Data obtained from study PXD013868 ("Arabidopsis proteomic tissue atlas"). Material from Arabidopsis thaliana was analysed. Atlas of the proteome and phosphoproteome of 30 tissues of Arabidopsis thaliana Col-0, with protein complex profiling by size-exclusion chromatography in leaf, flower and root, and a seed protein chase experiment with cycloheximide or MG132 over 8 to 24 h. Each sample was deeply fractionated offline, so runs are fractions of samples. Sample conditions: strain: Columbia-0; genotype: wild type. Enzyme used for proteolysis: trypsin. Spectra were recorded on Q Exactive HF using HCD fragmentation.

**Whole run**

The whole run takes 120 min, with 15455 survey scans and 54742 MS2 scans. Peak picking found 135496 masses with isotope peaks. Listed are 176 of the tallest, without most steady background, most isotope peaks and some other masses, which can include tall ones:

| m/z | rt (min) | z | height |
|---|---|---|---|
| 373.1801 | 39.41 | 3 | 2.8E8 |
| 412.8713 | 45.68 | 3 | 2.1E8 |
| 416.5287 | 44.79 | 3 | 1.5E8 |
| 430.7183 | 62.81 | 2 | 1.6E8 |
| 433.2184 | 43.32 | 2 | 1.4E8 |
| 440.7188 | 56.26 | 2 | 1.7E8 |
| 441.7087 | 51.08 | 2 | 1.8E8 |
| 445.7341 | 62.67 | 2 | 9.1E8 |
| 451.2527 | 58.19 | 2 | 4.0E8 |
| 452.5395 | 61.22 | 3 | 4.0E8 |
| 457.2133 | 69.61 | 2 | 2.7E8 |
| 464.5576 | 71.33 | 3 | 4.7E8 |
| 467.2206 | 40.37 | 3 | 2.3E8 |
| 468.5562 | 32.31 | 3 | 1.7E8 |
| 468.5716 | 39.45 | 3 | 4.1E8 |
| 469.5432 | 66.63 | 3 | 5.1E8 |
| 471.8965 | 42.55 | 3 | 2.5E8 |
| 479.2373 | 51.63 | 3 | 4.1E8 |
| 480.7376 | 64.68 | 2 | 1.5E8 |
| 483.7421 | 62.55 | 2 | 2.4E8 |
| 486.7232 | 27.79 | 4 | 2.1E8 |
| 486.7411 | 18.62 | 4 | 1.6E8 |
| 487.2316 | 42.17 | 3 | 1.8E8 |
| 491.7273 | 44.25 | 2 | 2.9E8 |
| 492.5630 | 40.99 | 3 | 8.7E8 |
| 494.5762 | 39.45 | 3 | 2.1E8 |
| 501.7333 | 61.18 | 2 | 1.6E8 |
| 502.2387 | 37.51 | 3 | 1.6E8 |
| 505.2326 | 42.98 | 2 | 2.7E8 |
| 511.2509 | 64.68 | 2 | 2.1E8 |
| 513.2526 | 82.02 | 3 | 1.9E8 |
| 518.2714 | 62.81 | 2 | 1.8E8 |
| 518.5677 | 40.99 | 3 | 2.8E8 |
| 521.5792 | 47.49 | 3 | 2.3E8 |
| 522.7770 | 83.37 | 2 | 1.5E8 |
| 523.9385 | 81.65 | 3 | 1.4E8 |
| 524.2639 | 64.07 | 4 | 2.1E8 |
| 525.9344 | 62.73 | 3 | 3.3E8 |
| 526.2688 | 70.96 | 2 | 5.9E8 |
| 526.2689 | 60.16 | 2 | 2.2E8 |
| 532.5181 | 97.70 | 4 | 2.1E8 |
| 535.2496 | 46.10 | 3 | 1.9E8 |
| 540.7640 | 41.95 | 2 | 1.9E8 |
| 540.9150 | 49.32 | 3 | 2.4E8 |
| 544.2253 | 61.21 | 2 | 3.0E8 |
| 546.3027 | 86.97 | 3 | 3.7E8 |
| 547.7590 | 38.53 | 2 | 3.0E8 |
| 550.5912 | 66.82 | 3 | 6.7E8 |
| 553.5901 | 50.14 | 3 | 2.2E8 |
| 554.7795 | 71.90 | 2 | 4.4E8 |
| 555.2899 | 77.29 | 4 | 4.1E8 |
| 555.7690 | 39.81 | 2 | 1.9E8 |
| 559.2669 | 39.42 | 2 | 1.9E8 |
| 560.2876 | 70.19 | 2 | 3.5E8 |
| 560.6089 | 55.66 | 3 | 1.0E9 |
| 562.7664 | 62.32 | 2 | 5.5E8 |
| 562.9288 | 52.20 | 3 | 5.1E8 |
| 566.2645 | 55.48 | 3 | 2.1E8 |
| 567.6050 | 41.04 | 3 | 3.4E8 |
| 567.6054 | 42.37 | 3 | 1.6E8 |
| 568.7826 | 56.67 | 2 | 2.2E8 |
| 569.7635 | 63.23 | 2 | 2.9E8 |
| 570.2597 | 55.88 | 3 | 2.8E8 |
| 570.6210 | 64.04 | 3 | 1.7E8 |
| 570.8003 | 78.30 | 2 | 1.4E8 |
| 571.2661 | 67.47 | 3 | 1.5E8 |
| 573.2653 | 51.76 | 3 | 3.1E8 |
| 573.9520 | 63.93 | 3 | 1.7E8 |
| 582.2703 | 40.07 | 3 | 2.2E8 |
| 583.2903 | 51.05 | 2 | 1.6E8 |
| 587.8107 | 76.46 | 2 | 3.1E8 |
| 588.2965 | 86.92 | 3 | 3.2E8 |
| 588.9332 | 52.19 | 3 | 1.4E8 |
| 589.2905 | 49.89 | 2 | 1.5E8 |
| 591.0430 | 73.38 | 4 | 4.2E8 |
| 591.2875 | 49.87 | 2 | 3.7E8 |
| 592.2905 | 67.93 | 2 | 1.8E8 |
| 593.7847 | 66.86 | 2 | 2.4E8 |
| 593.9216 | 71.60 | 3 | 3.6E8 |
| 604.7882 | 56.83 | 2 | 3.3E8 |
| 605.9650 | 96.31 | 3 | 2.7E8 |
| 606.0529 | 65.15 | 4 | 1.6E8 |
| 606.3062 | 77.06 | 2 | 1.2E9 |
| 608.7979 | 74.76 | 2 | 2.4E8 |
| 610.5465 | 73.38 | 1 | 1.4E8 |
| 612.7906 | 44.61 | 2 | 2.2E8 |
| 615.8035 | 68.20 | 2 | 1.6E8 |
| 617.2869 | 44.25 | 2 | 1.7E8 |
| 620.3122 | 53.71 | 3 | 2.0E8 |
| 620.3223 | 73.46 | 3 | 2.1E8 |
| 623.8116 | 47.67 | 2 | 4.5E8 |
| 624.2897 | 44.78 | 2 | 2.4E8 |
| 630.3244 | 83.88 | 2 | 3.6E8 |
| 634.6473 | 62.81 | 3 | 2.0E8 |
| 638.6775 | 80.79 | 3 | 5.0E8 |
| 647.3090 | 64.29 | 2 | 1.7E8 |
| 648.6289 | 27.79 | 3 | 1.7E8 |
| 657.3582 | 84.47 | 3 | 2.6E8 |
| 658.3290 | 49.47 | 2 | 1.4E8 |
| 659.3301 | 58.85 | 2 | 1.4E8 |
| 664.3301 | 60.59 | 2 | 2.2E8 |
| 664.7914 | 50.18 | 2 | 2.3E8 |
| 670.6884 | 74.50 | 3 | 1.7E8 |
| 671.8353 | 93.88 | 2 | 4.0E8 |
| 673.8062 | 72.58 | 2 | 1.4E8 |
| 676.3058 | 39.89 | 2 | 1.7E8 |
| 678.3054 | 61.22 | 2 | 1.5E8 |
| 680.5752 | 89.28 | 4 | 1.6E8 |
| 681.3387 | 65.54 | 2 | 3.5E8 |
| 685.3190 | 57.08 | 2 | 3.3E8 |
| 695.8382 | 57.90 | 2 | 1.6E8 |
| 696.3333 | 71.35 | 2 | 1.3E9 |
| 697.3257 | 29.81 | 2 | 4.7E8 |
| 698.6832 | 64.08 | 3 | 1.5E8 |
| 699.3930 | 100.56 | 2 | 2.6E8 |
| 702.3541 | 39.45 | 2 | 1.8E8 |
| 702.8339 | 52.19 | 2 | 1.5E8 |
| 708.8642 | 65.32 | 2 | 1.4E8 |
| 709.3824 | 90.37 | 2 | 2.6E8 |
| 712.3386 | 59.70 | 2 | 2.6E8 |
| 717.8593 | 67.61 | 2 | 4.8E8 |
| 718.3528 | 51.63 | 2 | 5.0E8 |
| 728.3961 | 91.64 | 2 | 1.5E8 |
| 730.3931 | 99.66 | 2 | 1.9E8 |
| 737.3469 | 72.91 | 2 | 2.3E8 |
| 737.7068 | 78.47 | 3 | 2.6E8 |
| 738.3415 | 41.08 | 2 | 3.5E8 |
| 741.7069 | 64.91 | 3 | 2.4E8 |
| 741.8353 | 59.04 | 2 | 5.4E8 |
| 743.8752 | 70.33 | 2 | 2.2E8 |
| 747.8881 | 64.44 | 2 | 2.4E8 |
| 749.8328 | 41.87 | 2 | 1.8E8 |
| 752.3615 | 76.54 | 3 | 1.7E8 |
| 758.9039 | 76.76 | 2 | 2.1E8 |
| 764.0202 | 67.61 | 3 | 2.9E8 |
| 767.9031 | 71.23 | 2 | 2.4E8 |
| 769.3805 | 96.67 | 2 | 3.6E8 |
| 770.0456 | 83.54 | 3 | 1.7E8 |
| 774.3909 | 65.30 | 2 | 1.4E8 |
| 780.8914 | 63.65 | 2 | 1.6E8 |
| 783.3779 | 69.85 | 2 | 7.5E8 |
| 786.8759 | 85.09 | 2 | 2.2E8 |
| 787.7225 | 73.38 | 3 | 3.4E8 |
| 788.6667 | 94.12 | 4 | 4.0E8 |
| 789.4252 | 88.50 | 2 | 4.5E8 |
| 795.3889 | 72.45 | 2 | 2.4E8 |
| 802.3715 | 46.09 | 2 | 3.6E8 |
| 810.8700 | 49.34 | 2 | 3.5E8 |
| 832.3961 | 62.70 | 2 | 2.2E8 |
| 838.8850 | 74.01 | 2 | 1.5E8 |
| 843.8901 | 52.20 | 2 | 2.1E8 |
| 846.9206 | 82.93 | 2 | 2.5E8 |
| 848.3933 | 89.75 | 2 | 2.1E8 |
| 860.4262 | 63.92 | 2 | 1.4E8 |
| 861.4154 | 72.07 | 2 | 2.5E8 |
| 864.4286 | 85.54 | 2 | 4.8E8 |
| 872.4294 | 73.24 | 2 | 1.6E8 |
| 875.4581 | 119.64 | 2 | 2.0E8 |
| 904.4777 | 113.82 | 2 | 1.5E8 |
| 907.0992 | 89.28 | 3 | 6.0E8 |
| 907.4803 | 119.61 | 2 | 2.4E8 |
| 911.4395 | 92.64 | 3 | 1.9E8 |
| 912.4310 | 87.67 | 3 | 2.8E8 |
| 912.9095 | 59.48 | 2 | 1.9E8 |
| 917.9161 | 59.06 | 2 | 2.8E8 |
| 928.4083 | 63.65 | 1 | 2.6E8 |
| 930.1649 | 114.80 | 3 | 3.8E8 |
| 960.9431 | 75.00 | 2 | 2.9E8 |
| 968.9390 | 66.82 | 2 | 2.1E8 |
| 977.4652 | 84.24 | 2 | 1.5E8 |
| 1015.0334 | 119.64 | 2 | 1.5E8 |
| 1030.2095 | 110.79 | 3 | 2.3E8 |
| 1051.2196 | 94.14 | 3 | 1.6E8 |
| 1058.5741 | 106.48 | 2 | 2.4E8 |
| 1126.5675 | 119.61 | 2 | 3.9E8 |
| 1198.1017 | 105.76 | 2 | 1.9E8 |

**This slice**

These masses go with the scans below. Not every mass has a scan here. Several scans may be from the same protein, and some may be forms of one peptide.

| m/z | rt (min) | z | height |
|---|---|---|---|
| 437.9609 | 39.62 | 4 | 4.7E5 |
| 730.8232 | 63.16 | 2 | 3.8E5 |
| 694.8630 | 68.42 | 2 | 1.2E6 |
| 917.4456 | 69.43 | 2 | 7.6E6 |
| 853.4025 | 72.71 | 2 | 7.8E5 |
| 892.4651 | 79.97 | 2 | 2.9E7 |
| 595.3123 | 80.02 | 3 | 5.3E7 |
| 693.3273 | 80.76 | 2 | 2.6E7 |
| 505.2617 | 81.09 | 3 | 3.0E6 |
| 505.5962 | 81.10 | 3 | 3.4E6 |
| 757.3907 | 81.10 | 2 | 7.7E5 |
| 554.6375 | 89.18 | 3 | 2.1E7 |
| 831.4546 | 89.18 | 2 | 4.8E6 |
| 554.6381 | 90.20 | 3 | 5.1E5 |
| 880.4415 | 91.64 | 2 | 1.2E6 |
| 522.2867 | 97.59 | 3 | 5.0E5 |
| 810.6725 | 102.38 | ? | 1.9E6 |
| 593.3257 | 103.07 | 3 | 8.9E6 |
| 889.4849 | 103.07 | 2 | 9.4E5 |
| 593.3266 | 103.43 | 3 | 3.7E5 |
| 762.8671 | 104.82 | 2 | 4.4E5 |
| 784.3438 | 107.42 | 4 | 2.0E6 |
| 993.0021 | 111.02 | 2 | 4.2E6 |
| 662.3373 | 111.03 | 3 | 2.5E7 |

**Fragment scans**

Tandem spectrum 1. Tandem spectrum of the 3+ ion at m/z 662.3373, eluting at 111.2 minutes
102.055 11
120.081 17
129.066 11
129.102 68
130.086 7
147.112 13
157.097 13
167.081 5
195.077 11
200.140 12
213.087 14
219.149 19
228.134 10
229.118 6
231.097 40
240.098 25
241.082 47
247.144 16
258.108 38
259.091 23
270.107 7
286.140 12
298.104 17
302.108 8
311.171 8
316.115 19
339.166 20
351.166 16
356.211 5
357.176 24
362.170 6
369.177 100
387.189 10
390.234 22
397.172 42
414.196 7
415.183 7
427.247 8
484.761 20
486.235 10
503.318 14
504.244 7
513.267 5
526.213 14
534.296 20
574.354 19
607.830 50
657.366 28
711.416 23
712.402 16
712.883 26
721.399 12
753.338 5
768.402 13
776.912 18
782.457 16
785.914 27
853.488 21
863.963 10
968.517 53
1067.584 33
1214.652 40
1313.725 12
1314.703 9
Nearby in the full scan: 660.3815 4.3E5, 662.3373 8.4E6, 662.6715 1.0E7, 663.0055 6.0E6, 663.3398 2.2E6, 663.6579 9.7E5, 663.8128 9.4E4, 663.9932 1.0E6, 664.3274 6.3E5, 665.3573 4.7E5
Interpreted peaks:
- y(1) +K, 147.112
- y(4) +GSV, 390.234
- y(5) +I, 503.318
- y(6) +A, 574.354
- y(7) +H, 711.416
- y(7)^2, 356.211
- y(8) +A, 782.457
- y(9) +A, 853.488
- y(9)^2, 427.247
- y(10) +D, 968.517
- y(10)^2, 484.761
- y(11) +V, 1067.584
- y(11)^2, 534.296
- y(12) +F, 1214.652
- y(12)^2, 607.830
- y(13) +V, 1313.725
- y(13)^2, 657.366
- y(14)^2 +Q, 721.399
- y(15)^2 +E, 785.914
- y(17)^2 +GV, 863.963
- b(2) +EE, 259.091
- b(3) +G, 316.115
- b(4) +V, 415.183
- y(1)-H2O, 129.102
- y(1)-NH3, 130.086
- y(14)-NH3^2, 712.883
- y(15)-H2O^2, 776.912
- b(2)-H2O, 241.082
- b(3)-H2O, 298.104
- b(4)-H2O, 397.172
- b(5)-H2O, 526.213
- b(7)-H2O, 753.338
- a(1), 102.055
- a(2), 231.097
- a(4), 387.189
- internal-GV, 157.097
- internal-QV-CO, 200.140
- internal-VF-CO, 219.149
- internal-QV, 228.134
- internal-VE, 229.118
- internal-EQ-H2O, 240.098
- internal-VF, 247.144
- internal-EQ, 258.108
- internal-EGV, 286.140
- internal-VEQ-H2O, 339.166
- internal-VEQ, 357.176
- internal-FVD, 362.170
- internal-GVEQ, 414.196
- internal-EQVF, 504.244
- F immonium, 120.081
Candidate: EEGVEQVFVDAAHAIGSVK (confidence 0.99)
Protein: L-cysteine desulfhydrase (LCD, Q9M1R1)

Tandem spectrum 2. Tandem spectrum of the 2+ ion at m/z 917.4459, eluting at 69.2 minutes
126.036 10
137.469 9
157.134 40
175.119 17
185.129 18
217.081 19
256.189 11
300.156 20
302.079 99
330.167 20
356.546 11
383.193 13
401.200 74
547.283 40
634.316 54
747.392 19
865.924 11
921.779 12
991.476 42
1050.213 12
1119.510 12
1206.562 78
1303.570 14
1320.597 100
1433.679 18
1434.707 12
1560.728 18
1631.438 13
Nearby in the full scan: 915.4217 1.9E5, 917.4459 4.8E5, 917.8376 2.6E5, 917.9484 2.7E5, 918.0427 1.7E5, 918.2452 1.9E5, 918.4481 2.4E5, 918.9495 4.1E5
Interpreted peaks:
- y(1) +R, 175.119
- y(5), 547.283
- y(6) +S, 634.316
- y(7) +L, 747.392
- y(9) +DE, 991.476
- y(10) +Q, 1119.510
- y(11) +S, 1206.562
- y(12) +N, 1320.597
- y(13) +L, 1433.679
- b(2) +AL, 185.129
- b(3) +D, 300.156
- b(4) +T, 401.200
- y(12)-NH3, 1303.570
- b(4)-H2O, 383.193
- a(2), 157.134
- internal-DT, 217.081
- internal-LDT, 330.167
Candidate: ALDTLNSQDELSGSLDR (confidence 0.99)
Protein: Biogenesis of lysosome-related organelles complex 1 subunit 7 (YUP8H12R.31, O64544)

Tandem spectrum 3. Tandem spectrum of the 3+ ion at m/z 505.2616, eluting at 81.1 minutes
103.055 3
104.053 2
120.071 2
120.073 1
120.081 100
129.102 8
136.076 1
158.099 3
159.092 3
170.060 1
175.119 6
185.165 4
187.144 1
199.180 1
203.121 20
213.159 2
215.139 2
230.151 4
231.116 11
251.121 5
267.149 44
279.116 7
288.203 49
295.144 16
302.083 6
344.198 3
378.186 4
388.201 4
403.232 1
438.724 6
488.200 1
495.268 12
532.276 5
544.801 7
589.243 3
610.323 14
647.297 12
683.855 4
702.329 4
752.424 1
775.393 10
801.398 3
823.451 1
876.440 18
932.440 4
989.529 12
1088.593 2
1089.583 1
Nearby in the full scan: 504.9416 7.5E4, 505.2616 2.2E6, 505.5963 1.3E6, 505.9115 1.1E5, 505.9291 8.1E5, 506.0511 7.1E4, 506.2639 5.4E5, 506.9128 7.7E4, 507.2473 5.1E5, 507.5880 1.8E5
Interpreted peaks:
- y(1) +R, 175.119
- y(2) +L, 288.203
- y(3) +D, 403.232
- y(4) +E, 532.276
- y(5) +D, 647.297
- y(6) +K, 775.393
- y(6)^2, 388.201
- y(7) +T, 876.440
- y(7)^2, 438.724
- y(8) +L, 989.529
- y(8)^2, 495.268
- y(9) +V, 1088.593
- y(9)^2, 544.801
- y(10)^2 +M, 610.323
- y(11)^2 +F, 683.855
- b(2) +FF, 295.144
- a(2), 267.149
- internal-VL-CO, 185.165
- internal-LT-CO, 187.144
- internal-MV-CO, 203.121
- internal-VL, 213.159
- internal-LT, 215.139
- internal-TK, 230.151
- internal-MV, 231.116
- internal-FM-CO, 251.121
- internal-FM, 279.116
- internal-MVL, 344.198
- internal-FMV, 378.186
- internal-KDED, 488.200
- M immonium, 104.053
- F immonium, 120.081
Candidate: FFMVLTKDEDLR (confidence 0.99)
Protein: ARM repeat superfamily protein (IMB4, Q8W498)

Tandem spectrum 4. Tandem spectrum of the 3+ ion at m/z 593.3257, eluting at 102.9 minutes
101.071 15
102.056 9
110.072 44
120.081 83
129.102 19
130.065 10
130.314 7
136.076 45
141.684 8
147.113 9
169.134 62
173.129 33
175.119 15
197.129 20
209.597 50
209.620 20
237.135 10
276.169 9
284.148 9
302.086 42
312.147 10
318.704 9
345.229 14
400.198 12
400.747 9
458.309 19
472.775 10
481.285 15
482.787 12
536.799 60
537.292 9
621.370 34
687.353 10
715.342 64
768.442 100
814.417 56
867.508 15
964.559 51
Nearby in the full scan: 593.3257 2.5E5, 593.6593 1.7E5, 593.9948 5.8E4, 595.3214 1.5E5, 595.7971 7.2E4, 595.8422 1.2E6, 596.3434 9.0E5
Interpreted peaks:
- y(1) +R, 175.119
- y(3) +GL, 345.229
- y(4) +L, 458.309
- y(5) +Y, 621.370
- y(6) +F, 768.442
- y(7) +V, 867.508
- y(8) +P, 964.559
- y(8)^2, 482.787
- b(2) +VH, 237.135
- b(3) +Y, 400.198
- b(6) +SVE, 715.342
- b(7) +V, 814.417
- internal-VP-CO, 169.134
- internal-VP, 197.129
- E immonium, 102.056
- H immonium, 110.072
- F immonium, 120.081
- Y immonium, 136.076
Candidate: VHYSVEVPVFYLGLR (confidence 0.99)
Protein: L-cysteine desulfhydrase (LCD, Q9M1R1)

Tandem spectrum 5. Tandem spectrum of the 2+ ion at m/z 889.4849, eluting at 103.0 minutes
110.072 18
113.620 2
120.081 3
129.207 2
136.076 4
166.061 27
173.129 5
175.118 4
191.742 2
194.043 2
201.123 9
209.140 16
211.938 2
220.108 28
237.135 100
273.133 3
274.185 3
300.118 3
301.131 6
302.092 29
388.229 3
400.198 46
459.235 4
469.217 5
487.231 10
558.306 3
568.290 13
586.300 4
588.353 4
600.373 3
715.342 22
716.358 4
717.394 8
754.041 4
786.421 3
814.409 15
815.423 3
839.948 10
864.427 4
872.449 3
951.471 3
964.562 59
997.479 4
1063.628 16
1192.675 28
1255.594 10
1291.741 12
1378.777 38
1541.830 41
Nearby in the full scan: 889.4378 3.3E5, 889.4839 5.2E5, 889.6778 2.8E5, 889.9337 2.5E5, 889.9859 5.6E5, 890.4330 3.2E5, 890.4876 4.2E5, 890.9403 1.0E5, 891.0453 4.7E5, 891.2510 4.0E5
Same neutral mass as scan 4, in a different charge state and at about the same time. The peaks in common include that scan's b(2), b(3), b(6), b(7), y(1) and y(8).
Interpreted peaks:
- y(1) +R, 175.118
- y(8), 964.562
- y(9) +V, 1063.628
- y(10) +E, 1192.675
- y(11) +V, 1291.741
- y(12) +S, 1378.777
- y(13) +Y, 1541.830
- y(14)^2 +H, 839.948
- b(2) +VH, 237.135
- b(3) +Y, 400.198
- b(4) +S, 487.231
- b(5) +V, 586.300
- b(6) +E, 715.342
- b(7) +V, 814.409
- b(4)-H2O, 469.217
- b(5)-H2O, 568.290
- a(2), 209.140
- a(4), 459.235
- a(5), 558.306
- internal-HY-CO, 273.133
- internal-HY, 301.131
- H immonium, 110.072
- F immonium, 120.081
- Y immonium, 136.076
Candidate: VHYSVEVPVFYLGLR (confidence 0.99)
Protein: L-cysteine desulfhydrase (LCD, Q9M1R1)

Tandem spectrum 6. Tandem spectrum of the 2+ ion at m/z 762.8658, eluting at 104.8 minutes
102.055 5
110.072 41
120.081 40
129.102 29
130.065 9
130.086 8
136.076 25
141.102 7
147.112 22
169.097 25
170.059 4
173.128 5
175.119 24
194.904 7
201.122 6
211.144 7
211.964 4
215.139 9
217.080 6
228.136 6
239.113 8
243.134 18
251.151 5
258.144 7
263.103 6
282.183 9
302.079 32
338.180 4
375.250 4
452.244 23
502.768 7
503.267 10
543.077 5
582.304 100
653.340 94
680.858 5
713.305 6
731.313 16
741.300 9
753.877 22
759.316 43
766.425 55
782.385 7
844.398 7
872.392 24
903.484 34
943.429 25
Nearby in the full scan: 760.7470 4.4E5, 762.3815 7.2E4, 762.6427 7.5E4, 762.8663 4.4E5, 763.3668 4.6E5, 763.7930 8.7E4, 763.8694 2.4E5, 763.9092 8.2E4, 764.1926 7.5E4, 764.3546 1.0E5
Interpreted peaks:
- y(1) +R, 175.119
- y(2) +Y, 338.180
- y(4) +PF, 582.304
- y(5) +A, 653.340
- y(6) +L, 766.425
- y(7) +H, 903.484
- y(7)^2, 452.244
- y(8)^2 +T, 502.768
- b(6), 759.316
- b(7) +L, 872.392
- b(8) +A, 943.429
- b(6)-H2O, 741.300
- a(6), 731.313
- a(7), 844.398
- internal-AP-CO, 141.102
- internal-AP, 169.097
- internal-DT, 217.080
- internal-TH, 239.113
- internal-HL, 251.151
- internal-FD, 263.103
- internal-LAP, 282.183
- H immonium, 110.072
- F immonium, 120.081
- Y immonium, 136.076
Candidate: (-17.03)-QFFDTHLAPFYR (confidence 0.99)
Protein: F7F22.1 (Q9SHN9)

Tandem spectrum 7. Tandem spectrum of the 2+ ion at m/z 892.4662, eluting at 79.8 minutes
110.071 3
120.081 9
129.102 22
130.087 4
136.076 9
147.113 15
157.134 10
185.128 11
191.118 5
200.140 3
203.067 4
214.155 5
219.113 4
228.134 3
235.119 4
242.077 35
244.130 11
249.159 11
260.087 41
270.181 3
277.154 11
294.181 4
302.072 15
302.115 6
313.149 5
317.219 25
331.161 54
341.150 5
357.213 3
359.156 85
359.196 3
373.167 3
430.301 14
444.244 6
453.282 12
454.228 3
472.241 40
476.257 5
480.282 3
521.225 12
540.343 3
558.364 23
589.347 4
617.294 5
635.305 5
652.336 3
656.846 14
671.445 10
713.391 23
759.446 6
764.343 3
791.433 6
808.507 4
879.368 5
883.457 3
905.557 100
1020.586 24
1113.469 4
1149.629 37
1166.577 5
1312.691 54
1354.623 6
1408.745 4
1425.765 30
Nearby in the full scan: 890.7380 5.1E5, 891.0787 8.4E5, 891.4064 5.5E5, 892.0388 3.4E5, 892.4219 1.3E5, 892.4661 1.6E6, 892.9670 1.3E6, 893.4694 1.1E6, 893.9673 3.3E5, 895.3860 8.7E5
Interpreted peaks:
- y(1) +K, 147.113
- y(3) +GI, 317.219
- y(4) +I, 430.301
- y(5) +Q, 558.364
- y(6) +I, 671.445
- y(7) +H, 808.507
- y(8) +P, 905.557
- y(8)^2, 453.282
- y(9) +D, 1020.586
- y(10) +E, 1149.629
- y(11) +Y, 1312.691
- y(11)^2, 656.846
- y(12) +L, 1425.765
- y(12)^2, 713.391
- y(14)^2 +GV, 791.433
- b(2) +DS, 203.067
- b(3) +G, 260.087
- b(4) +V, 359.156
- b(5) +L, 472.241
- b(6) +Y, 635.305
- b(7) +E, 764.343
- b(8) +D, 879.368
- b(10) +PH, 1113.469
- b(12) +IQ, 1354.623
- y(1)-H2O, 129.102
- y(1)-NH3, 130.087
- y(12)-NH3, 1408.745
- b(3)-H2O, 242.077
- b(4)-H2O, 341.150
- b(5)-H2O, 454.228
- b(6)-H2O, 617.294
- a(4), 331.161
- a(5), 444.244
- p-H2O^2, 883.457
- internal-PH, 235.119
- internal-SGV, 244.130
- internal-LY-CO, 249.159
- internal-GVL, 270.181
- internal-LY, 277.154
- internal-SGVL, 357.213
- internal-LYED, 521.225
- internal-PHIQI, 589.347
- H immonium, 110.071
- Y immonium, 136.076
Candidate: DSGVLYEDPHIQIGIK (confidence 0.99)
Protein: AP-2 complex subunit alpha-1 (ALPHA-ADR, Q8LPL6) (or a close relative)

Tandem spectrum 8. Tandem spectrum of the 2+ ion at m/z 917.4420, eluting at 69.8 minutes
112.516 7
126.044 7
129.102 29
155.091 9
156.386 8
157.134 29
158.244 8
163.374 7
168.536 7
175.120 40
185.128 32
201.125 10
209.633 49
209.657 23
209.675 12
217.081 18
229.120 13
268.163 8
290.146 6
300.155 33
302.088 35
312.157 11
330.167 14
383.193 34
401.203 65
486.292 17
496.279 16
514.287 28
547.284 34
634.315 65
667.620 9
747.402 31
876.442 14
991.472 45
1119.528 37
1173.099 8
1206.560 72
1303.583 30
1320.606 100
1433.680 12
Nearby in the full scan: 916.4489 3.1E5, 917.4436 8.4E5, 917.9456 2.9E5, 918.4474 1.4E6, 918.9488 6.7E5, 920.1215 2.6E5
Same precursor as scan 2. Shared peaks include scan 2's y(5), y(6), y(7), y(9), y(10), y(11), y(12) and y(13).
Interpreted peaks:
- y(1) +R, 175.120
- y(2) +D, 290.146
- y(5) +GSL, 547.284
- y(6) +S, 634.315
- y(7) +L, 747.402
- y(8) +E, 876.442
- y(9) +D, 991.472
- y(10) +Q, 1119.528
- y(11) +S, 1206.560
- y(12) +N, 1320.606
- y(13) +L, 1433.680
- b(2) +AL, 185.128
- b(3) +D, 300.155
- b(4) +T, 401.203
- b(5) +L, 514.287
- y(12)-NH3, 1303.583
- b(4)-H2O, 383.193
- b(5)-H2O, 496.279
- a(2), 157.134
- a(5), 486.292
- internal-LS, 201.125
- internal-DT, 217.081
- internal-LD, 229.120
- internal-LDT-H2O, 312.157
- internal-LDT, 330.167
Candidate: ALDTLNSQDELSGSLDR (confidence 0.99)
Protein: Biogenesis of lysosome-related organelles complex 1 subunit 7 (YUP8H12R.31, O64544)

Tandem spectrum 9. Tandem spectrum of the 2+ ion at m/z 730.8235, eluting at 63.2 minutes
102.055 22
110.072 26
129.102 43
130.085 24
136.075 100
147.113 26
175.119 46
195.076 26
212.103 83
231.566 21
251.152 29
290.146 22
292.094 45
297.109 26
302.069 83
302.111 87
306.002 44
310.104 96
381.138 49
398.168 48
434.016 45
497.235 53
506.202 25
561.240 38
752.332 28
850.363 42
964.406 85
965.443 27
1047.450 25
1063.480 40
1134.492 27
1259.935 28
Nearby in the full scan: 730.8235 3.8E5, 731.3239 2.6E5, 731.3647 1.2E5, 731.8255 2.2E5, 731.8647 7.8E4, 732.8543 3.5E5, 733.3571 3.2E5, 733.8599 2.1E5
Interpreted peaks:
- y(1) +R, 175.119
- y(2) +D, 290.146
- y(7), 850.363
- y(8) +N, 964.406
- y(9) +V, 1063.480
- b(2) +NP, 212.103
- b(4) +DA, 398.168
- b(5) +V, 497.235
- y(4)-H2O, 561.240
- b(2)-NH3, 195.076
- b(3)-NH3, 310.104
- b(4)-NH3, 381.138
Candidate: NPDAVNVDGW(+31.99)ADR (confidence 0.80)
Protein: AP-2 complex subunit alpha-1 (ALPHA-ADR, Q8LPL6) (or a close relative), if the peptide is right

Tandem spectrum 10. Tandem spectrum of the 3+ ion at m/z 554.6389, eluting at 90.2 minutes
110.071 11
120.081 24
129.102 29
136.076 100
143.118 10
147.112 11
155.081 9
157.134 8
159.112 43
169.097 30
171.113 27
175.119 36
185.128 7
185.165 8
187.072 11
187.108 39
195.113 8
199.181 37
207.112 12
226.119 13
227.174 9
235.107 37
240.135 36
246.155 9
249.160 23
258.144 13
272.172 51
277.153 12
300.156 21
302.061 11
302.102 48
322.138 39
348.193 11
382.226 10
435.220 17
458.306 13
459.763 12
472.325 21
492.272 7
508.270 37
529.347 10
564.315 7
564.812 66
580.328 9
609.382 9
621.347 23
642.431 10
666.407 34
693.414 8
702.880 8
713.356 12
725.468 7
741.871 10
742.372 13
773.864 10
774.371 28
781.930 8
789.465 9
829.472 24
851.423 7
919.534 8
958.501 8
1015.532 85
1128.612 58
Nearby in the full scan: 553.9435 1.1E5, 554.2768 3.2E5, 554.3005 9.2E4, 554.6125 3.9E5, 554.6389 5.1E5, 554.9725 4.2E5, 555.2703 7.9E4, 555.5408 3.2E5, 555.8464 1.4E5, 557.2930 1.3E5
Interpreted peaks:
- y(1) +R, 175.119
- y(2) +A, 246.155
- y(4) +LL, 472.325
- y(5) +H, 609.382
- y(6) +G, 666.407
- y(7) +Y, 829.472
- y(8) +E, 958.501
- y(9) +G, 1015.532
- y(9)^2, 508.270
- y(10) +L, 1128.612
- y(10)^2, 564.812
- y(11)^2 +I, 621.347
- y(12)^2 +Y, 702.880
- y(14)^2 +SA, 781.930
- b(2) +VS, 187.108
- b(3) +A, 258.144
- b(2)-H2O, 169.097
- b(3)-H2O, 240.135
- a(2), 159.112
- internal-LG-CO, 143.118
- internal-LA-CO, 157.134
- internal-LG, 171.113
- internal-LA, 185.128
- internal-GE, 187.072
- internal-IL-CO, 199.181
- internal-AY-CO, 207.112
- internal-IL, 227.174
- internal-AY, 235.107
- internal-YI-CO, 249.160
- internal-YI, 277.153
- internal-LGE, 300.156
- internal-SAY, 322.138
- internal-AYI, 348.193
- H immonium, 110.071
- Y immonium, 136.076
Candidate: VSAYILGEYGHLLAR (confidence 0.99)
Protein: AP-2 complex subunit alpha-1 (ALPHA-ADR, Q8LPL6) (or a close relative)

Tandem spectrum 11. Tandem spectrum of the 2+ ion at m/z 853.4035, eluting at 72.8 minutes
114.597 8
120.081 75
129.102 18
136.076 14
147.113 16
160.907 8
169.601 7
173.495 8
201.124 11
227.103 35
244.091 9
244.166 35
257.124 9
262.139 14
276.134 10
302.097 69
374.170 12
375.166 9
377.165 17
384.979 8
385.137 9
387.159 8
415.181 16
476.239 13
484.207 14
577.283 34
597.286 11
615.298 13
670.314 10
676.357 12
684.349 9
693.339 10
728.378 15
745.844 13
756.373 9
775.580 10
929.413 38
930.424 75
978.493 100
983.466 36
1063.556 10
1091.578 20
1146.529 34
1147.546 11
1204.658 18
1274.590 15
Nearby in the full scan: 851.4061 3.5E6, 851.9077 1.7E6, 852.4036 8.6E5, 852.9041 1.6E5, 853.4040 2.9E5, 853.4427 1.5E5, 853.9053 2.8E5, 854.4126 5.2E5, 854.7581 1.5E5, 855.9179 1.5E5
Interpreted peaks:
- y(1) +K, 147.113
- y(2) +D, 262.139
- y(3) +D, 377.165
- y(4) +V, 476.239
- y(5) +T, 577.283
- y(6) +V, 676.357
- y(9) +SGY, 983.466
- y(10) +Y, 1146.529
- y(11) +Q, 1274.590
- a(2), 129.102
- F immonium, 120.081
- Y immonium, 136.076
Candidate: VGFQQYSGYVTVDDK (confidence 0.99)
Protein: Serine carboxypeptidase-like 45 (SCPL45, Q93Y09)

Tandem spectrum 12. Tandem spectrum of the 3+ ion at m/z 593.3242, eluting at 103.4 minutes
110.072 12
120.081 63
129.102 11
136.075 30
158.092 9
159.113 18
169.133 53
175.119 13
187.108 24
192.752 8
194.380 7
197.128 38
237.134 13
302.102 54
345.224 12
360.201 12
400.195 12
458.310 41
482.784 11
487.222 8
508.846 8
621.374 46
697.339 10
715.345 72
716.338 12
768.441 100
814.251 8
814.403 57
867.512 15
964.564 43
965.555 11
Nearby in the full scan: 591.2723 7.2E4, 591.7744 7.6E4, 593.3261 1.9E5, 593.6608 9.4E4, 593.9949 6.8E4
Same neutral mass as scan 5, in a different charge state and at about the same time. The peaks in common include scan 5's b(2), b(3), b(4), b(6), b(7), y(1) and y(8).
Interpreted peaks:
- y(1) +R, 175.119
- y(3) +GL, 345.224
- y(4) +L, 458.310
- y(5) +Y, 621.374
- y(6) +F, 768.441
- y(7) +V, 867.512
- y(8) +P, 964.564
- y(8)^2, 482.784
- b(2) +VH, 237.134
- b(3) +Y, 400.195
- b(4) +S, 487.222
- b(6) +VE, 715.345
- b(7) +V, 814.403
- y(1)-NH3, 158.092
- b(6)-H2O, 697.339
- internal-SV-CO, 159.113
- internal-VP-CO, 169.133
- internal-SV, 187.108
- internal-VP, 197.128
- H immonium, 110.072
- F immonium, 120.081
- Y immonium, 136.075
Candidate: VHYSVEVPVFYLGLR (confidence 0.99)
Protein: L-cysteine desulfhydrase (LCD, Q9M1R1)

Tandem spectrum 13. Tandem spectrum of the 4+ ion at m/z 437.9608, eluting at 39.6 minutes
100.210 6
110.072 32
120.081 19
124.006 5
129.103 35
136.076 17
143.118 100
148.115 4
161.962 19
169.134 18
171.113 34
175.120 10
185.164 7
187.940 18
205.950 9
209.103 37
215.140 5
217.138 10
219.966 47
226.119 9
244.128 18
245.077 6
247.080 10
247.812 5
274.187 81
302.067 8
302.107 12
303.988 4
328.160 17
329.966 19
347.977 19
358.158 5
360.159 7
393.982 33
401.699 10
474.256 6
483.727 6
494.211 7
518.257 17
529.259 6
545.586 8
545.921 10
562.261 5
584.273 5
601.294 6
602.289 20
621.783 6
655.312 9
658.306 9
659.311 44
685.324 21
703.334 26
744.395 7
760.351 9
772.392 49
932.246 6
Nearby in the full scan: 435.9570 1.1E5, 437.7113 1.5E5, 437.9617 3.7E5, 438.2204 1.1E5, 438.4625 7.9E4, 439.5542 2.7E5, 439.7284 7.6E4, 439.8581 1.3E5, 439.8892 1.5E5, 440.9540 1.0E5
Interpreted peaks:
- y(1) +R, 175.120
- y(2) +V, 274.187
- y(4) +ED, 518.257
- y(5) +H, 655.312
- y(5)^2, 328.160
- y(6)^2 +F, 401.699
- y(9)^2 +SAY, 562.261
- y(13)^3, 545.586
- b(3) +IMD, 360.159
- y(10)-H2O^2, 621.783
- a(2), 217.138
- H immonium, 110.072
- F immonium, 120.081
- Y immonium, 136.076
- y(13)^3 M+1, 545.921
Candidate: IMDKHSAYFHEDVR selected as M+1 (confidence 0.99)
Protein: ARM repeat superfamily protein (IMB4, Q8W498)

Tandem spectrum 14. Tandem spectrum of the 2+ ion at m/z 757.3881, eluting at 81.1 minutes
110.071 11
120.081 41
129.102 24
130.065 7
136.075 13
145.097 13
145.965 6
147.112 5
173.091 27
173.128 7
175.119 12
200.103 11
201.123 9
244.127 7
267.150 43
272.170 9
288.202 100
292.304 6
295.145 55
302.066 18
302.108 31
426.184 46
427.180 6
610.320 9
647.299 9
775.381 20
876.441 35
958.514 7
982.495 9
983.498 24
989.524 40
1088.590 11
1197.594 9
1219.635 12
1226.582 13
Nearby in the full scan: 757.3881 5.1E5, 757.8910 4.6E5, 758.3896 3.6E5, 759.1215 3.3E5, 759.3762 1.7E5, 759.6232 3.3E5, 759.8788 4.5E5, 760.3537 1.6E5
The same neutral mass as scan 3, at another charge and at about the same time. The peaks in common include scan 3's b(2), y(1), y(2), y(5), y(7), y(8), y(9) and y(10)^2.
Interpreted peaks:
- y(1) +R, 175.119
- y(2) +L, 288.202
- y(5) +DED, 647.299
- y(7) +TK, 876.441
- y(8) +L, 989.524
- y(9) +V, 1088.590
- y(10) +M, 1219.635
- y(10)^2, 610.320
- b(2) +FF, 295.145
- b(3) +M, 426.184
- b(10), 1226.582
- a(2), 267.150
- internal-KD, 244.127
- F immonium, 120.081
Candidate: FFMVLTKDEDLR (confidence 0.99)
Protein: ARM repeat superfamily protein (IMB4, Q8W498)

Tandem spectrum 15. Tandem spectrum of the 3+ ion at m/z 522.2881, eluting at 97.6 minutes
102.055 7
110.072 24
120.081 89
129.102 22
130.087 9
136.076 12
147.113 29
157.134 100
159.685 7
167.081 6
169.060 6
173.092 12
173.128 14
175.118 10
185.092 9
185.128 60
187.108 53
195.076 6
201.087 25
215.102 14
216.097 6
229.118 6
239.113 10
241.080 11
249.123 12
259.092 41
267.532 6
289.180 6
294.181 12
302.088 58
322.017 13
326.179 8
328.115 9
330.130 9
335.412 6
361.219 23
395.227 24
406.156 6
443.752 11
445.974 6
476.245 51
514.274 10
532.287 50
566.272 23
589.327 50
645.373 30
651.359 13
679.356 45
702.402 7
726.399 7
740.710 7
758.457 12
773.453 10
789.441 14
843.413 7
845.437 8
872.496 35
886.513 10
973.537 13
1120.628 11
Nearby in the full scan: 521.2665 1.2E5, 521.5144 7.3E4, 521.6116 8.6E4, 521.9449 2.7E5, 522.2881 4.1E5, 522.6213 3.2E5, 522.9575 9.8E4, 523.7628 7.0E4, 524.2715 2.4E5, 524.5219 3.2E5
Interpreted peaks:
- y(1) +R, 175.118
- y(3) +VS, 361.219
- y(4) +D, 476.245
- y(5) +L, 589.327
- y(7) +SI, 789.441
- y(7)^2, 395.227
- y(8)^2 +P, 443.752
- b(4), 566.272
- b(5) +I, 679.356
- b(7)-H2O, 845.437
- a(5), 651.359
- F immonium, 120.081
Candidate: FRDFIPSILDVSR (confidence 0.99)
Protein: ARM repeat superfamily protein (IMB4, Q8W498)
Probably mixed in: LAEEFTNLLHTFK [z=3] - y(1) 147.113, b(2) 185.128, y(2) 294.181, y(4) 532.287, y(5) 645.373, y(6) 758.457, y(7) 872.496

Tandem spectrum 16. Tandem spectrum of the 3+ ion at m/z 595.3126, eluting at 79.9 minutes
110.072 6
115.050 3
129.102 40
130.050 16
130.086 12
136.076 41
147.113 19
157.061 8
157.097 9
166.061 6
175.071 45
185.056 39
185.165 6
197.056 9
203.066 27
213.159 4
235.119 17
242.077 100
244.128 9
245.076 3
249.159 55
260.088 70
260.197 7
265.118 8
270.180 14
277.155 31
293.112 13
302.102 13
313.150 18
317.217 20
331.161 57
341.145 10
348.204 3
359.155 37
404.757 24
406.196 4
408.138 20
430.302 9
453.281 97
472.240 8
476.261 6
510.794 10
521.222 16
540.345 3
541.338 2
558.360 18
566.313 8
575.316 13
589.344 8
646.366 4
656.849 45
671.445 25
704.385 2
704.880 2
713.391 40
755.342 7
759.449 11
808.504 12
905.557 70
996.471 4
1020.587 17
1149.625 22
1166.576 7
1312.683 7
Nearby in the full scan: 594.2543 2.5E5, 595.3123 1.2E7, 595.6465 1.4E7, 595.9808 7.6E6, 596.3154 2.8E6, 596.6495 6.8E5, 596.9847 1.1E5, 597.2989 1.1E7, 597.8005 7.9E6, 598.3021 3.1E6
The same neutral mass as scan 7, in a different charge state and at about the same time. Shared peaks include that scan's y(7), y(8), y(8)^2, y(9), y(10), y(11), y(11)^2 and y(12)^2.
Interpreted peaks:
- y(1) +K, 147.113
- y(2) +I, 260.197
- y(3) +G, 317.217
- y(4) +I, 430.302
- y(5) +Q, 558.360
- y(6) +I, 671.445
- y(7) +H, 808.504
- y(7)^2, 404.757
- y(8) +P, 905.557
- y(8)^2, 453.281
- y(9) +D, 1020.587
- y(9)^2, 510.794
- y(10) +E, 1149.625
- y(10)^2, 575.316
- y(11) +Y, 1312.683
- y(11)^2, 656.849
- y(12)^2 +L, 713.391
- b(2) +DS, 203.066
- b(3) +G, 260.088
- b(4) +V, 359.155
- b(5) +L, 472.240
- y(1)-H2O, 129.102
- y(1)-NH3, 130.086
- y(5)-NH3, 541.338
- y(10)-H2O^2, 566.313
- y(12)-H2O^2, 704.385
- y(12)-NH3^2, 704.880
- b(2)-H2O, 185.056
- b(3)-H2O, 242.077
- b(4)-H2O, 341.145
- a(2), 175.071
- a(4), 331.161
- internal-GV, 157.097
- internal-VL-CO, 185.165
- internal-VL, 213.159
- internal-PH, 235.119
- internal-SGV, 244.128
- internal-ED, 245.076
- internal-LY-CO, 249.159
- internal-YE-CO, 265.118
- internal-GVL, 270.180
- internal-LY, 277.155
- internal-YE, 293.112
- internal-PHI, 348.204
- internal-LYE, 406.196
- internal-YED, 408.138
- internal-PHIQ, 476.261
- internal-LYED, 521.222
- internal-PHIQI, 589.344
- internal-PHIQIG, 646.366
- H immonium, 110.072
- Y immonium, 136.076
Candidate: DSGVLYEDPHIQIGIK (confidence 0.99)
Protein: AP-2 complex subunit alpha-1 (ALPHA-ADR, Q8LPL6) (or a close relative)

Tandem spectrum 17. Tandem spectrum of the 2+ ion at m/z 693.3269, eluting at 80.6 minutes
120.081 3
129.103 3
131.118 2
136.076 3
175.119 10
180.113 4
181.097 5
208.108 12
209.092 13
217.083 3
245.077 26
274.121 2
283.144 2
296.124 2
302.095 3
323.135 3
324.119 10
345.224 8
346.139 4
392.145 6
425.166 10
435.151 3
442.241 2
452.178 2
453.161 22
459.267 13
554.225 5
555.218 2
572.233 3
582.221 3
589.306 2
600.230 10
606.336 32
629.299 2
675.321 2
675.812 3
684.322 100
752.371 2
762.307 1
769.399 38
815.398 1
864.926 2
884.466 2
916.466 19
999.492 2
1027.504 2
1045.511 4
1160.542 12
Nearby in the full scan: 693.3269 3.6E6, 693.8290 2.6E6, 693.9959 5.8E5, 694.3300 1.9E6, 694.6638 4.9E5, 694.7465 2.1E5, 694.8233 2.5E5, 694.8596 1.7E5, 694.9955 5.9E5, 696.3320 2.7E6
Interpreted peaks:
- y(1) +R, 175.119
- y(3) +GL, 345.224
- y(4) +N, 459.267
- y(5) +F, 606.336
- y(6) +Y, 769.399
- y(7) +F, 916.466
- y(8) +E, 1045.511
- y(9) +D, 1160.542
- y(10)^2 +P, 629.299
- y(4)-NH3, 442.241
- y(5)-NH3, 589.306
- y(6)-NH3, 752.371
- y(8)-H2O, 1027.504
- b(2)-H2O, 208.108
- b(2)-NH3, 209.092
- b(3)-H2O, 323.135
- b(3)-NH3, 324.119
- b(4)-H2O, 452.178
- b(4)-NH3, 453.161
- b(5)-NH3, 600.230
- b(6)-H2O, 762.307
- p-H2O^2, 684.322
- internal-DE-CO, 217.083
- internal-DE, 245.077
- internal-DEF, 392.145
- F immonium, 120.081
- Y immonium, 136.076
Candidate: QPDEFYFNGLR (confidence 0.99)
Protein: L-cysteine desulfhydrase (LCD, Q9M1R1)

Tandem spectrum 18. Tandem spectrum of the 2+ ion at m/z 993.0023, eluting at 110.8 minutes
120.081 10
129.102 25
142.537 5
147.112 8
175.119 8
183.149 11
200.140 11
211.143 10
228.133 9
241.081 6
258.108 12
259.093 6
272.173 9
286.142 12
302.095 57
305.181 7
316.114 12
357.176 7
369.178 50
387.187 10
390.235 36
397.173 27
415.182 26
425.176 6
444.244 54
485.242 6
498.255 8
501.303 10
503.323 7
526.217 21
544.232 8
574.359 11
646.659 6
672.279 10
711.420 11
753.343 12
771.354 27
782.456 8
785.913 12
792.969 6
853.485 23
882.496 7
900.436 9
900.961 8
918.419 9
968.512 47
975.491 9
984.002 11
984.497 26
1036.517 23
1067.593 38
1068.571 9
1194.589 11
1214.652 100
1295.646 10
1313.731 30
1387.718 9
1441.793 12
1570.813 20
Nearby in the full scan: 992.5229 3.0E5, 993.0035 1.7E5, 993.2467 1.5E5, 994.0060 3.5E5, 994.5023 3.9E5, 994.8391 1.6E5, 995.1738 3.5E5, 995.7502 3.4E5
The same neutral mass as scan 1, at another charge and at about the same time. Recurring here: that scan's y(7), y(8), y(9), y(10), y(11), y(12), y(13) and y(15)^2.
Interpreted peaks:
- y(1) +K, 147.112
- y(4) +GSV, 390.235
- y(5) +I, 503.323
- y(6) +A, 574.359
- y(7) +H, 711.420
- y(8) +A, 782.456
- y(9) +A, 853.485
- y(10) +D, 968.512
- y(11) +V, 1067.593
- y(12) +F, 1214.652
- y(13) +V, 1313.731
- y(14) +Q, 1441.793
- y(15) +E, 1570.813
- y(15)^2, 785.913
- b(2) +EE, 259.093
- b(3) +G, 316.114
- b(4) +V, 415.182
- b(5) +E, 544.232
- b(6) +Q, 672.279
- b(7) +V, 771.354
- b(8) +F, 918.419
- y(1)-H2O, 129.102
- b(2)-H2O, 241.081
- b(4)-H2O, 397.173
- b(5)-H2O, 526.217
- b(7)-H2O, 753.343
- a(4), 387.187
- p-H2O^2, 984.002
- p-NH3^2, 984.497
- internal-QV-CO, 200.140
- internal-QV, 228.133
- internal-EQ, 258.108
- internal-EGV, 286.142
- internal-VEQ, 357.176
- F immonium, 120.081
Candidate: EEGVEQVFVDAAHAIGSVK (confidence 0.99)
Protein: L-cysteine desulfhydrase (LCD, Q9M1R1)

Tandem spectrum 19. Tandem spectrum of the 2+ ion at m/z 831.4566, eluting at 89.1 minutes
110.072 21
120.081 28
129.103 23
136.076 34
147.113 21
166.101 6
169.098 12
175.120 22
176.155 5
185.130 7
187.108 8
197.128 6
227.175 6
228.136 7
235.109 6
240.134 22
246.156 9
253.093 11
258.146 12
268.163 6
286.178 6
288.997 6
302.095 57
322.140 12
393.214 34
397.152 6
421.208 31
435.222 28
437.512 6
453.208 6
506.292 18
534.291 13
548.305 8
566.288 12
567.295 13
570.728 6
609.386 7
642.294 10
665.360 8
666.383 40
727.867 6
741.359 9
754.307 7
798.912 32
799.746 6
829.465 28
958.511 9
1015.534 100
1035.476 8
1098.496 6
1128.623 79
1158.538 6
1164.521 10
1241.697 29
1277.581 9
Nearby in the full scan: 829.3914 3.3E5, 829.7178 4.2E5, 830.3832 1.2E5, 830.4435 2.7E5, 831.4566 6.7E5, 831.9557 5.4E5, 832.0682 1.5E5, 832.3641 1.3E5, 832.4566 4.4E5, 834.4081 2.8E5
The same neutral mass as scan 10, in a different charge state. Shared peaks include scan 10's b(3), y(1), y(2), y(5), y(7), y(8), y(9) and y(10).
Interpreted peaks:
- y(1) +R, 175.120
- y(2) +A, 246.156
- y(5) +HLL, 609.386
- y(7) +YG, 829.465
- y(8) +E, 958.511
- y(9) +G, 1015.534
- y(10) +L, 1128.623
- y(11) +I, 1241.697
- b(2) +VS, 187.108
- b(3) +A, 258.146
- b(4) +Y, 421.208
- b(5) +I, 534.291
- b(2)-H2O, 169.098
- b(3)-H2O, 240.134
- a(4), 393.214
- internal-LA, 185.130
- internal-IL, 227.175
- internal-AY, 235.109
- internal-SAY, 322.140
- internal-SAYI, 435.222
- H immonium, 110.072
- Y immonium, 136.076
Candidate: VSAYILGEYGHLLAR (confidence 0.99)
Protein: AP-2 complex subunit alpha-1 (ALPHA-ADR, Q8LPL6) (or a close relative)

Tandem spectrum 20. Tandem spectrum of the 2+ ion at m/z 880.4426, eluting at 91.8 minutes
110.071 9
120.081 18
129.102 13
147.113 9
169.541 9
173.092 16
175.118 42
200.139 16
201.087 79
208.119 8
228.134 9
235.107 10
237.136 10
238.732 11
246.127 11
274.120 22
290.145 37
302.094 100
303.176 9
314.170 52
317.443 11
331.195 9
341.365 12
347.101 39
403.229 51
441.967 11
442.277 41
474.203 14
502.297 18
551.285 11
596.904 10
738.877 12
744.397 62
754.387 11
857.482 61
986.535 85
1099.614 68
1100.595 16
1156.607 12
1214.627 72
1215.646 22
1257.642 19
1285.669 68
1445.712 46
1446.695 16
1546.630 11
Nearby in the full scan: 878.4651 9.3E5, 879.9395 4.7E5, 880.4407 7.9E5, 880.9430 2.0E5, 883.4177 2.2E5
Interpreted peaks: nothing assigned
Candidate: not identified

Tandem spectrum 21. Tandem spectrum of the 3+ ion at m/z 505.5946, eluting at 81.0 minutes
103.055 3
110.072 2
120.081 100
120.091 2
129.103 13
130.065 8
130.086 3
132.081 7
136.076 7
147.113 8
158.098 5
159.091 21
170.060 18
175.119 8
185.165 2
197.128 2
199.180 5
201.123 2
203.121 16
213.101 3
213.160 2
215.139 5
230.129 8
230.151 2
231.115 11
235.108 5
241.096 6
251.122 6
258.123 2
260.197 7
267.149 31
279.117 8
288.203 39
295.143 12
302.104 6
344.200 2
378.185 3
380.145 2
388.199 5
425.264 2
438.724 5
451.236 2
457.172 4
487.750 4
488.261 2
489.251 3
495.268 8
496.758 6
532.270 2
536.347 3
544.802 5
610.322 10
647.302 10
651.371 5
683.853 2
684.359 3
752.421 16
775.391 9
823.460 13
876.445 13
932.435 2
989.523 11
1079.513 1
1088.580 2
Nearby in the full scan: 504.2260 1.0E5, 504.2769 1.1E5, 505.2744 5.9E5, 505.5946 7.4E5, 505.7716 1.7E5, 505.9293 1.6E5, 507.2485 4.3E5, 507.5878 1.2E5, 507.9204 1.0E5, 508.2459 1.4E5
Interpreted peaks:
- y(1) +R, 175.119
- y(2) +L, 288.203
- y(4) +ED, 532.270
- y(5) +D, 647.302
- y(6) +K, 775.391
- y(6)^2, 388.199
- y(7) +T, 876.445
- y(7)^2, 438.724
- y(8) +L, 989.523
- y(8)^2, 495.268
- y(9) +V, 1088.580
- y(9)^2, 544.802
- y(10)^2 +M, 610.322
- y(11)^2 +F, 683.853
- b(2) +FF, 295.143
- y(4)-NH3^2, 258.123
- a(2), 267.149
- internal-VL-CO, 185.165
- internal-LT-H2O, 197.128
- internal-MV-CO, 203.121
- internal-VL, 213.160
- internal-LT, 215.139
- internal-TK, 230.151
- internal-MV, 231.115
- internal-FM-CO, 251.122
- internal-FM, 279.117
- internal-MVL, 344.200
- internal-FMV, 378.185
- F immonium, 120.081
- y(11)^2 M+1, 684.359
Candidate: FFMVLTKDEDLR selected as M+1 (confidence 0.99)
Protein: ARM repeat superfamily protein (IMB4, Q8W498)

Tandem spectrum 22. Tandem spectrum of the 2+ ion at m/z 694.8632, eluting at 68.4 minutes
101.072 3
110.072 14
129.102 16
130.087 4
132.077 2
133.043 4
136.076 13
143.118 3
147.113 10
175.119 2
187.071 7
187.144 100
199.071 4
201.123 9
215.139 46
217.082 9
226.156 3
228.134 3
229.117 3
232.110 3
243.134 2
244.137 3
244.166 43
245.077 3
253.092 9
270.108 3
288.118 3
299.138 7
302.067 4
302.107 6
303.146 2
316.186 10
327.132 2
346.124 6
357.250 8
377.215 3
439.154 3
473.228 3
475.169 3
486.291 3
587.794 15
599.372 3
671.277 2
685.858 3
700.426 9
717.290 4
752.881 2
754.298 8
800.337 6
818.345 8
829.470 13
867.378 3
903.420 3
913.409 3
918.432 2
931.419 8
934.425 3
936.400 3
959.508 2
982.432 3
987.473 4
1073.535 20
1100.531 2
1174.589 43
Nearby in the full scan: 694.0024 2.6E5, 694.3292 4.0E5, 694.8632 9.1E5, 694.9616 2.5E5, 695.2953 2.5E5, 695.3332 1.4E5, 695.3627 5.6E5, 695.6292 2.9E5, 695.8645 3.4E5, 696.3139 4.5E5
Interpreted peaks:
- y(1) +K, 147.113
- y(2) +P, 244.166
- y(3) +I, 357.250
- y(4) +E, 486.291
- y(5) +L, 599.372
- y(6) +T, 700.426
- y(7) +E, 829.470
- y(9) +N(+0.98)E, 1073.535
- y(10) +T, 1174.589
- y(10)^2, 587.794
- b(2) +TL, 215.139
- b(3) +T, 316.186
- b(8), 903.420
- y(1)-H2O, 129.102
- y(1)-NH3, 130.087
- y(2)-H2O, 226.156
- a(2), 187.144
- p-H2O^2, 685.858
- internal-TN(+0.98)-H2O, 199.071
- internal-TN(+0.98), 217.082
- internal-LE, 243.134
- internal-N(+0.98)E, 245.077
- internal-TN(+0.98)E, 346.124
- internal-EETL, 473.228
- internal-TN(+0.98)EE, 475.169
Candidate: TLTN(+0.98)EETLEIPK (confidence 0.90)
Protein: Gamma carbonic anhydrase-like 1, mitochondrial (GAMMACAL1, Q9FMV1) (or a close relative)

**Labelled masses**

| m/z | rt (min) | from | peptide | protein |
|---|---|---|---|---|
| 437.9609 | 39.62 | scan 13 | IMDKHSAYFHEDVR selected as M+1 | IMB4 |
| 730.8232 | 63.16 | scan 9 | NPDAVNVDGW(+31.99)ADR (uncertain) | ALPHA-ADR (or a close relative), if the peptide is right |
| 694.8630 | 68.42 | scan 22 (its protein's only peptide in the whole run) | TLTN(+0.98)EETLEIPK | GAMMACAL1 (or a close relative) (rests on one peptide) |
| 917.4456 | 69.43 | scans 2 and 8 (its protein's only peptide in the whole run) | ALDTLNSQDELSGSLDR | YUP8H12R.31 (rests on one peptide) |
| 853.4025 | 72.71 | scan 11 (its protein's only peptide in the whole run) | VGFQQYSGYVTVDDK | SCPL45 (rests on one peptide) |
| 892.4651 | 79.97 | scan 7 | DSGVLYEDPHIQIGIK | ALPHA-ADR (or a close relative) |
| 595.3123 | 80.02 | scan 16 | DSGVLYEDPHIQIGIK | ALPHA-ADR (or a close relative) |
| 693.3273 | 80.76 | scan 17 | QPDEFYFNGLR | LCD |
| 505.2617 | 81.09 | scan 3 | FFMVLTKDEDLR | IMB4 |
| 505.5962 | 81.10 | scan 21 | FFMVLTKDEDLR selected as M+1 | IMB4 |
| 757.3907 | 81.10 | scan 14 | FFMVLTKDEDLR | IMB4 |
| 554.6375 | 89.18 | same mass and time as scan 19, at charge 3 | VSAYILGEYGHLLAR | ALPHA-ADR (or a close relative) |
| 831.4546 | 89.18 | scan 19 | VSAYILGEYGHLLAR | ALPHA-ADR (or a close relative) |
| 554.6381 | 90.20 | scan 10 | VSAYILGEYGHLLAR | ALPHA-ADR (or a close relative) |
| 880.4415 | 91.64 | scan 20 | unassigned | - |
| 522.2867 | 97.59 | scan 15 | FRDFIPSILDVSR | IMB4 |
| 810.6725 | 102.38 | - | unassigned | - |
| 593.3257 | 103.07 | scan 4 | VHYSVEVPVFYLGLR | LCD |
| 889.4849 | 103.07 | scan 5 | VHYSVEVPVFYLGLR | LCD |
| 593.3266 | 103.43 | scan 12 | VHYSVEVPVFYLGLR | LCD |
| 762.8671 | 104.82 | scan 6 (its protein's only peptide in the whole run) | (-17.03)-QFFDTHLAPFYR | F7F22.1 (Q9SHN9) (rests on one peptide) |
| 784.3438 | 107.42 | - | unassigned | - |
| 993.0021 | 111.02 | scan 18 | EEGVEQVFVDAAHAIGSVK | LCD |
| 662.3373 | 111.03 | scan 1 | EEGVEQVFVDAAHAIGSVK | LCD |

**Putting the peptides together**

- Scans 1, 4, 5, 12, 17 and 18: 3 peptides of L-cysteine desulfhydrase (LCD, Q9M1R1). These scans cover residues 73-83, 222-240 and 386-400 of its 454 residues.
- Scans 3, 13, 14, 15 and 21: 3 peptides of ARM repeat superfamily protein (IMB4, Q8W498). These scans cover residues 200-212, 508-519 and 673-686 of its 1048 residues.
- Scans 7, 10, 16 and 19: 2 peptides of AP-2 complex subunit alpha-1 (ALPHA-ADR, Q8LPL6). These scans cover residues 488-502 and 747-762 of its 1012 residues. Each could also come from a close relative. Scan 9 may belong here too.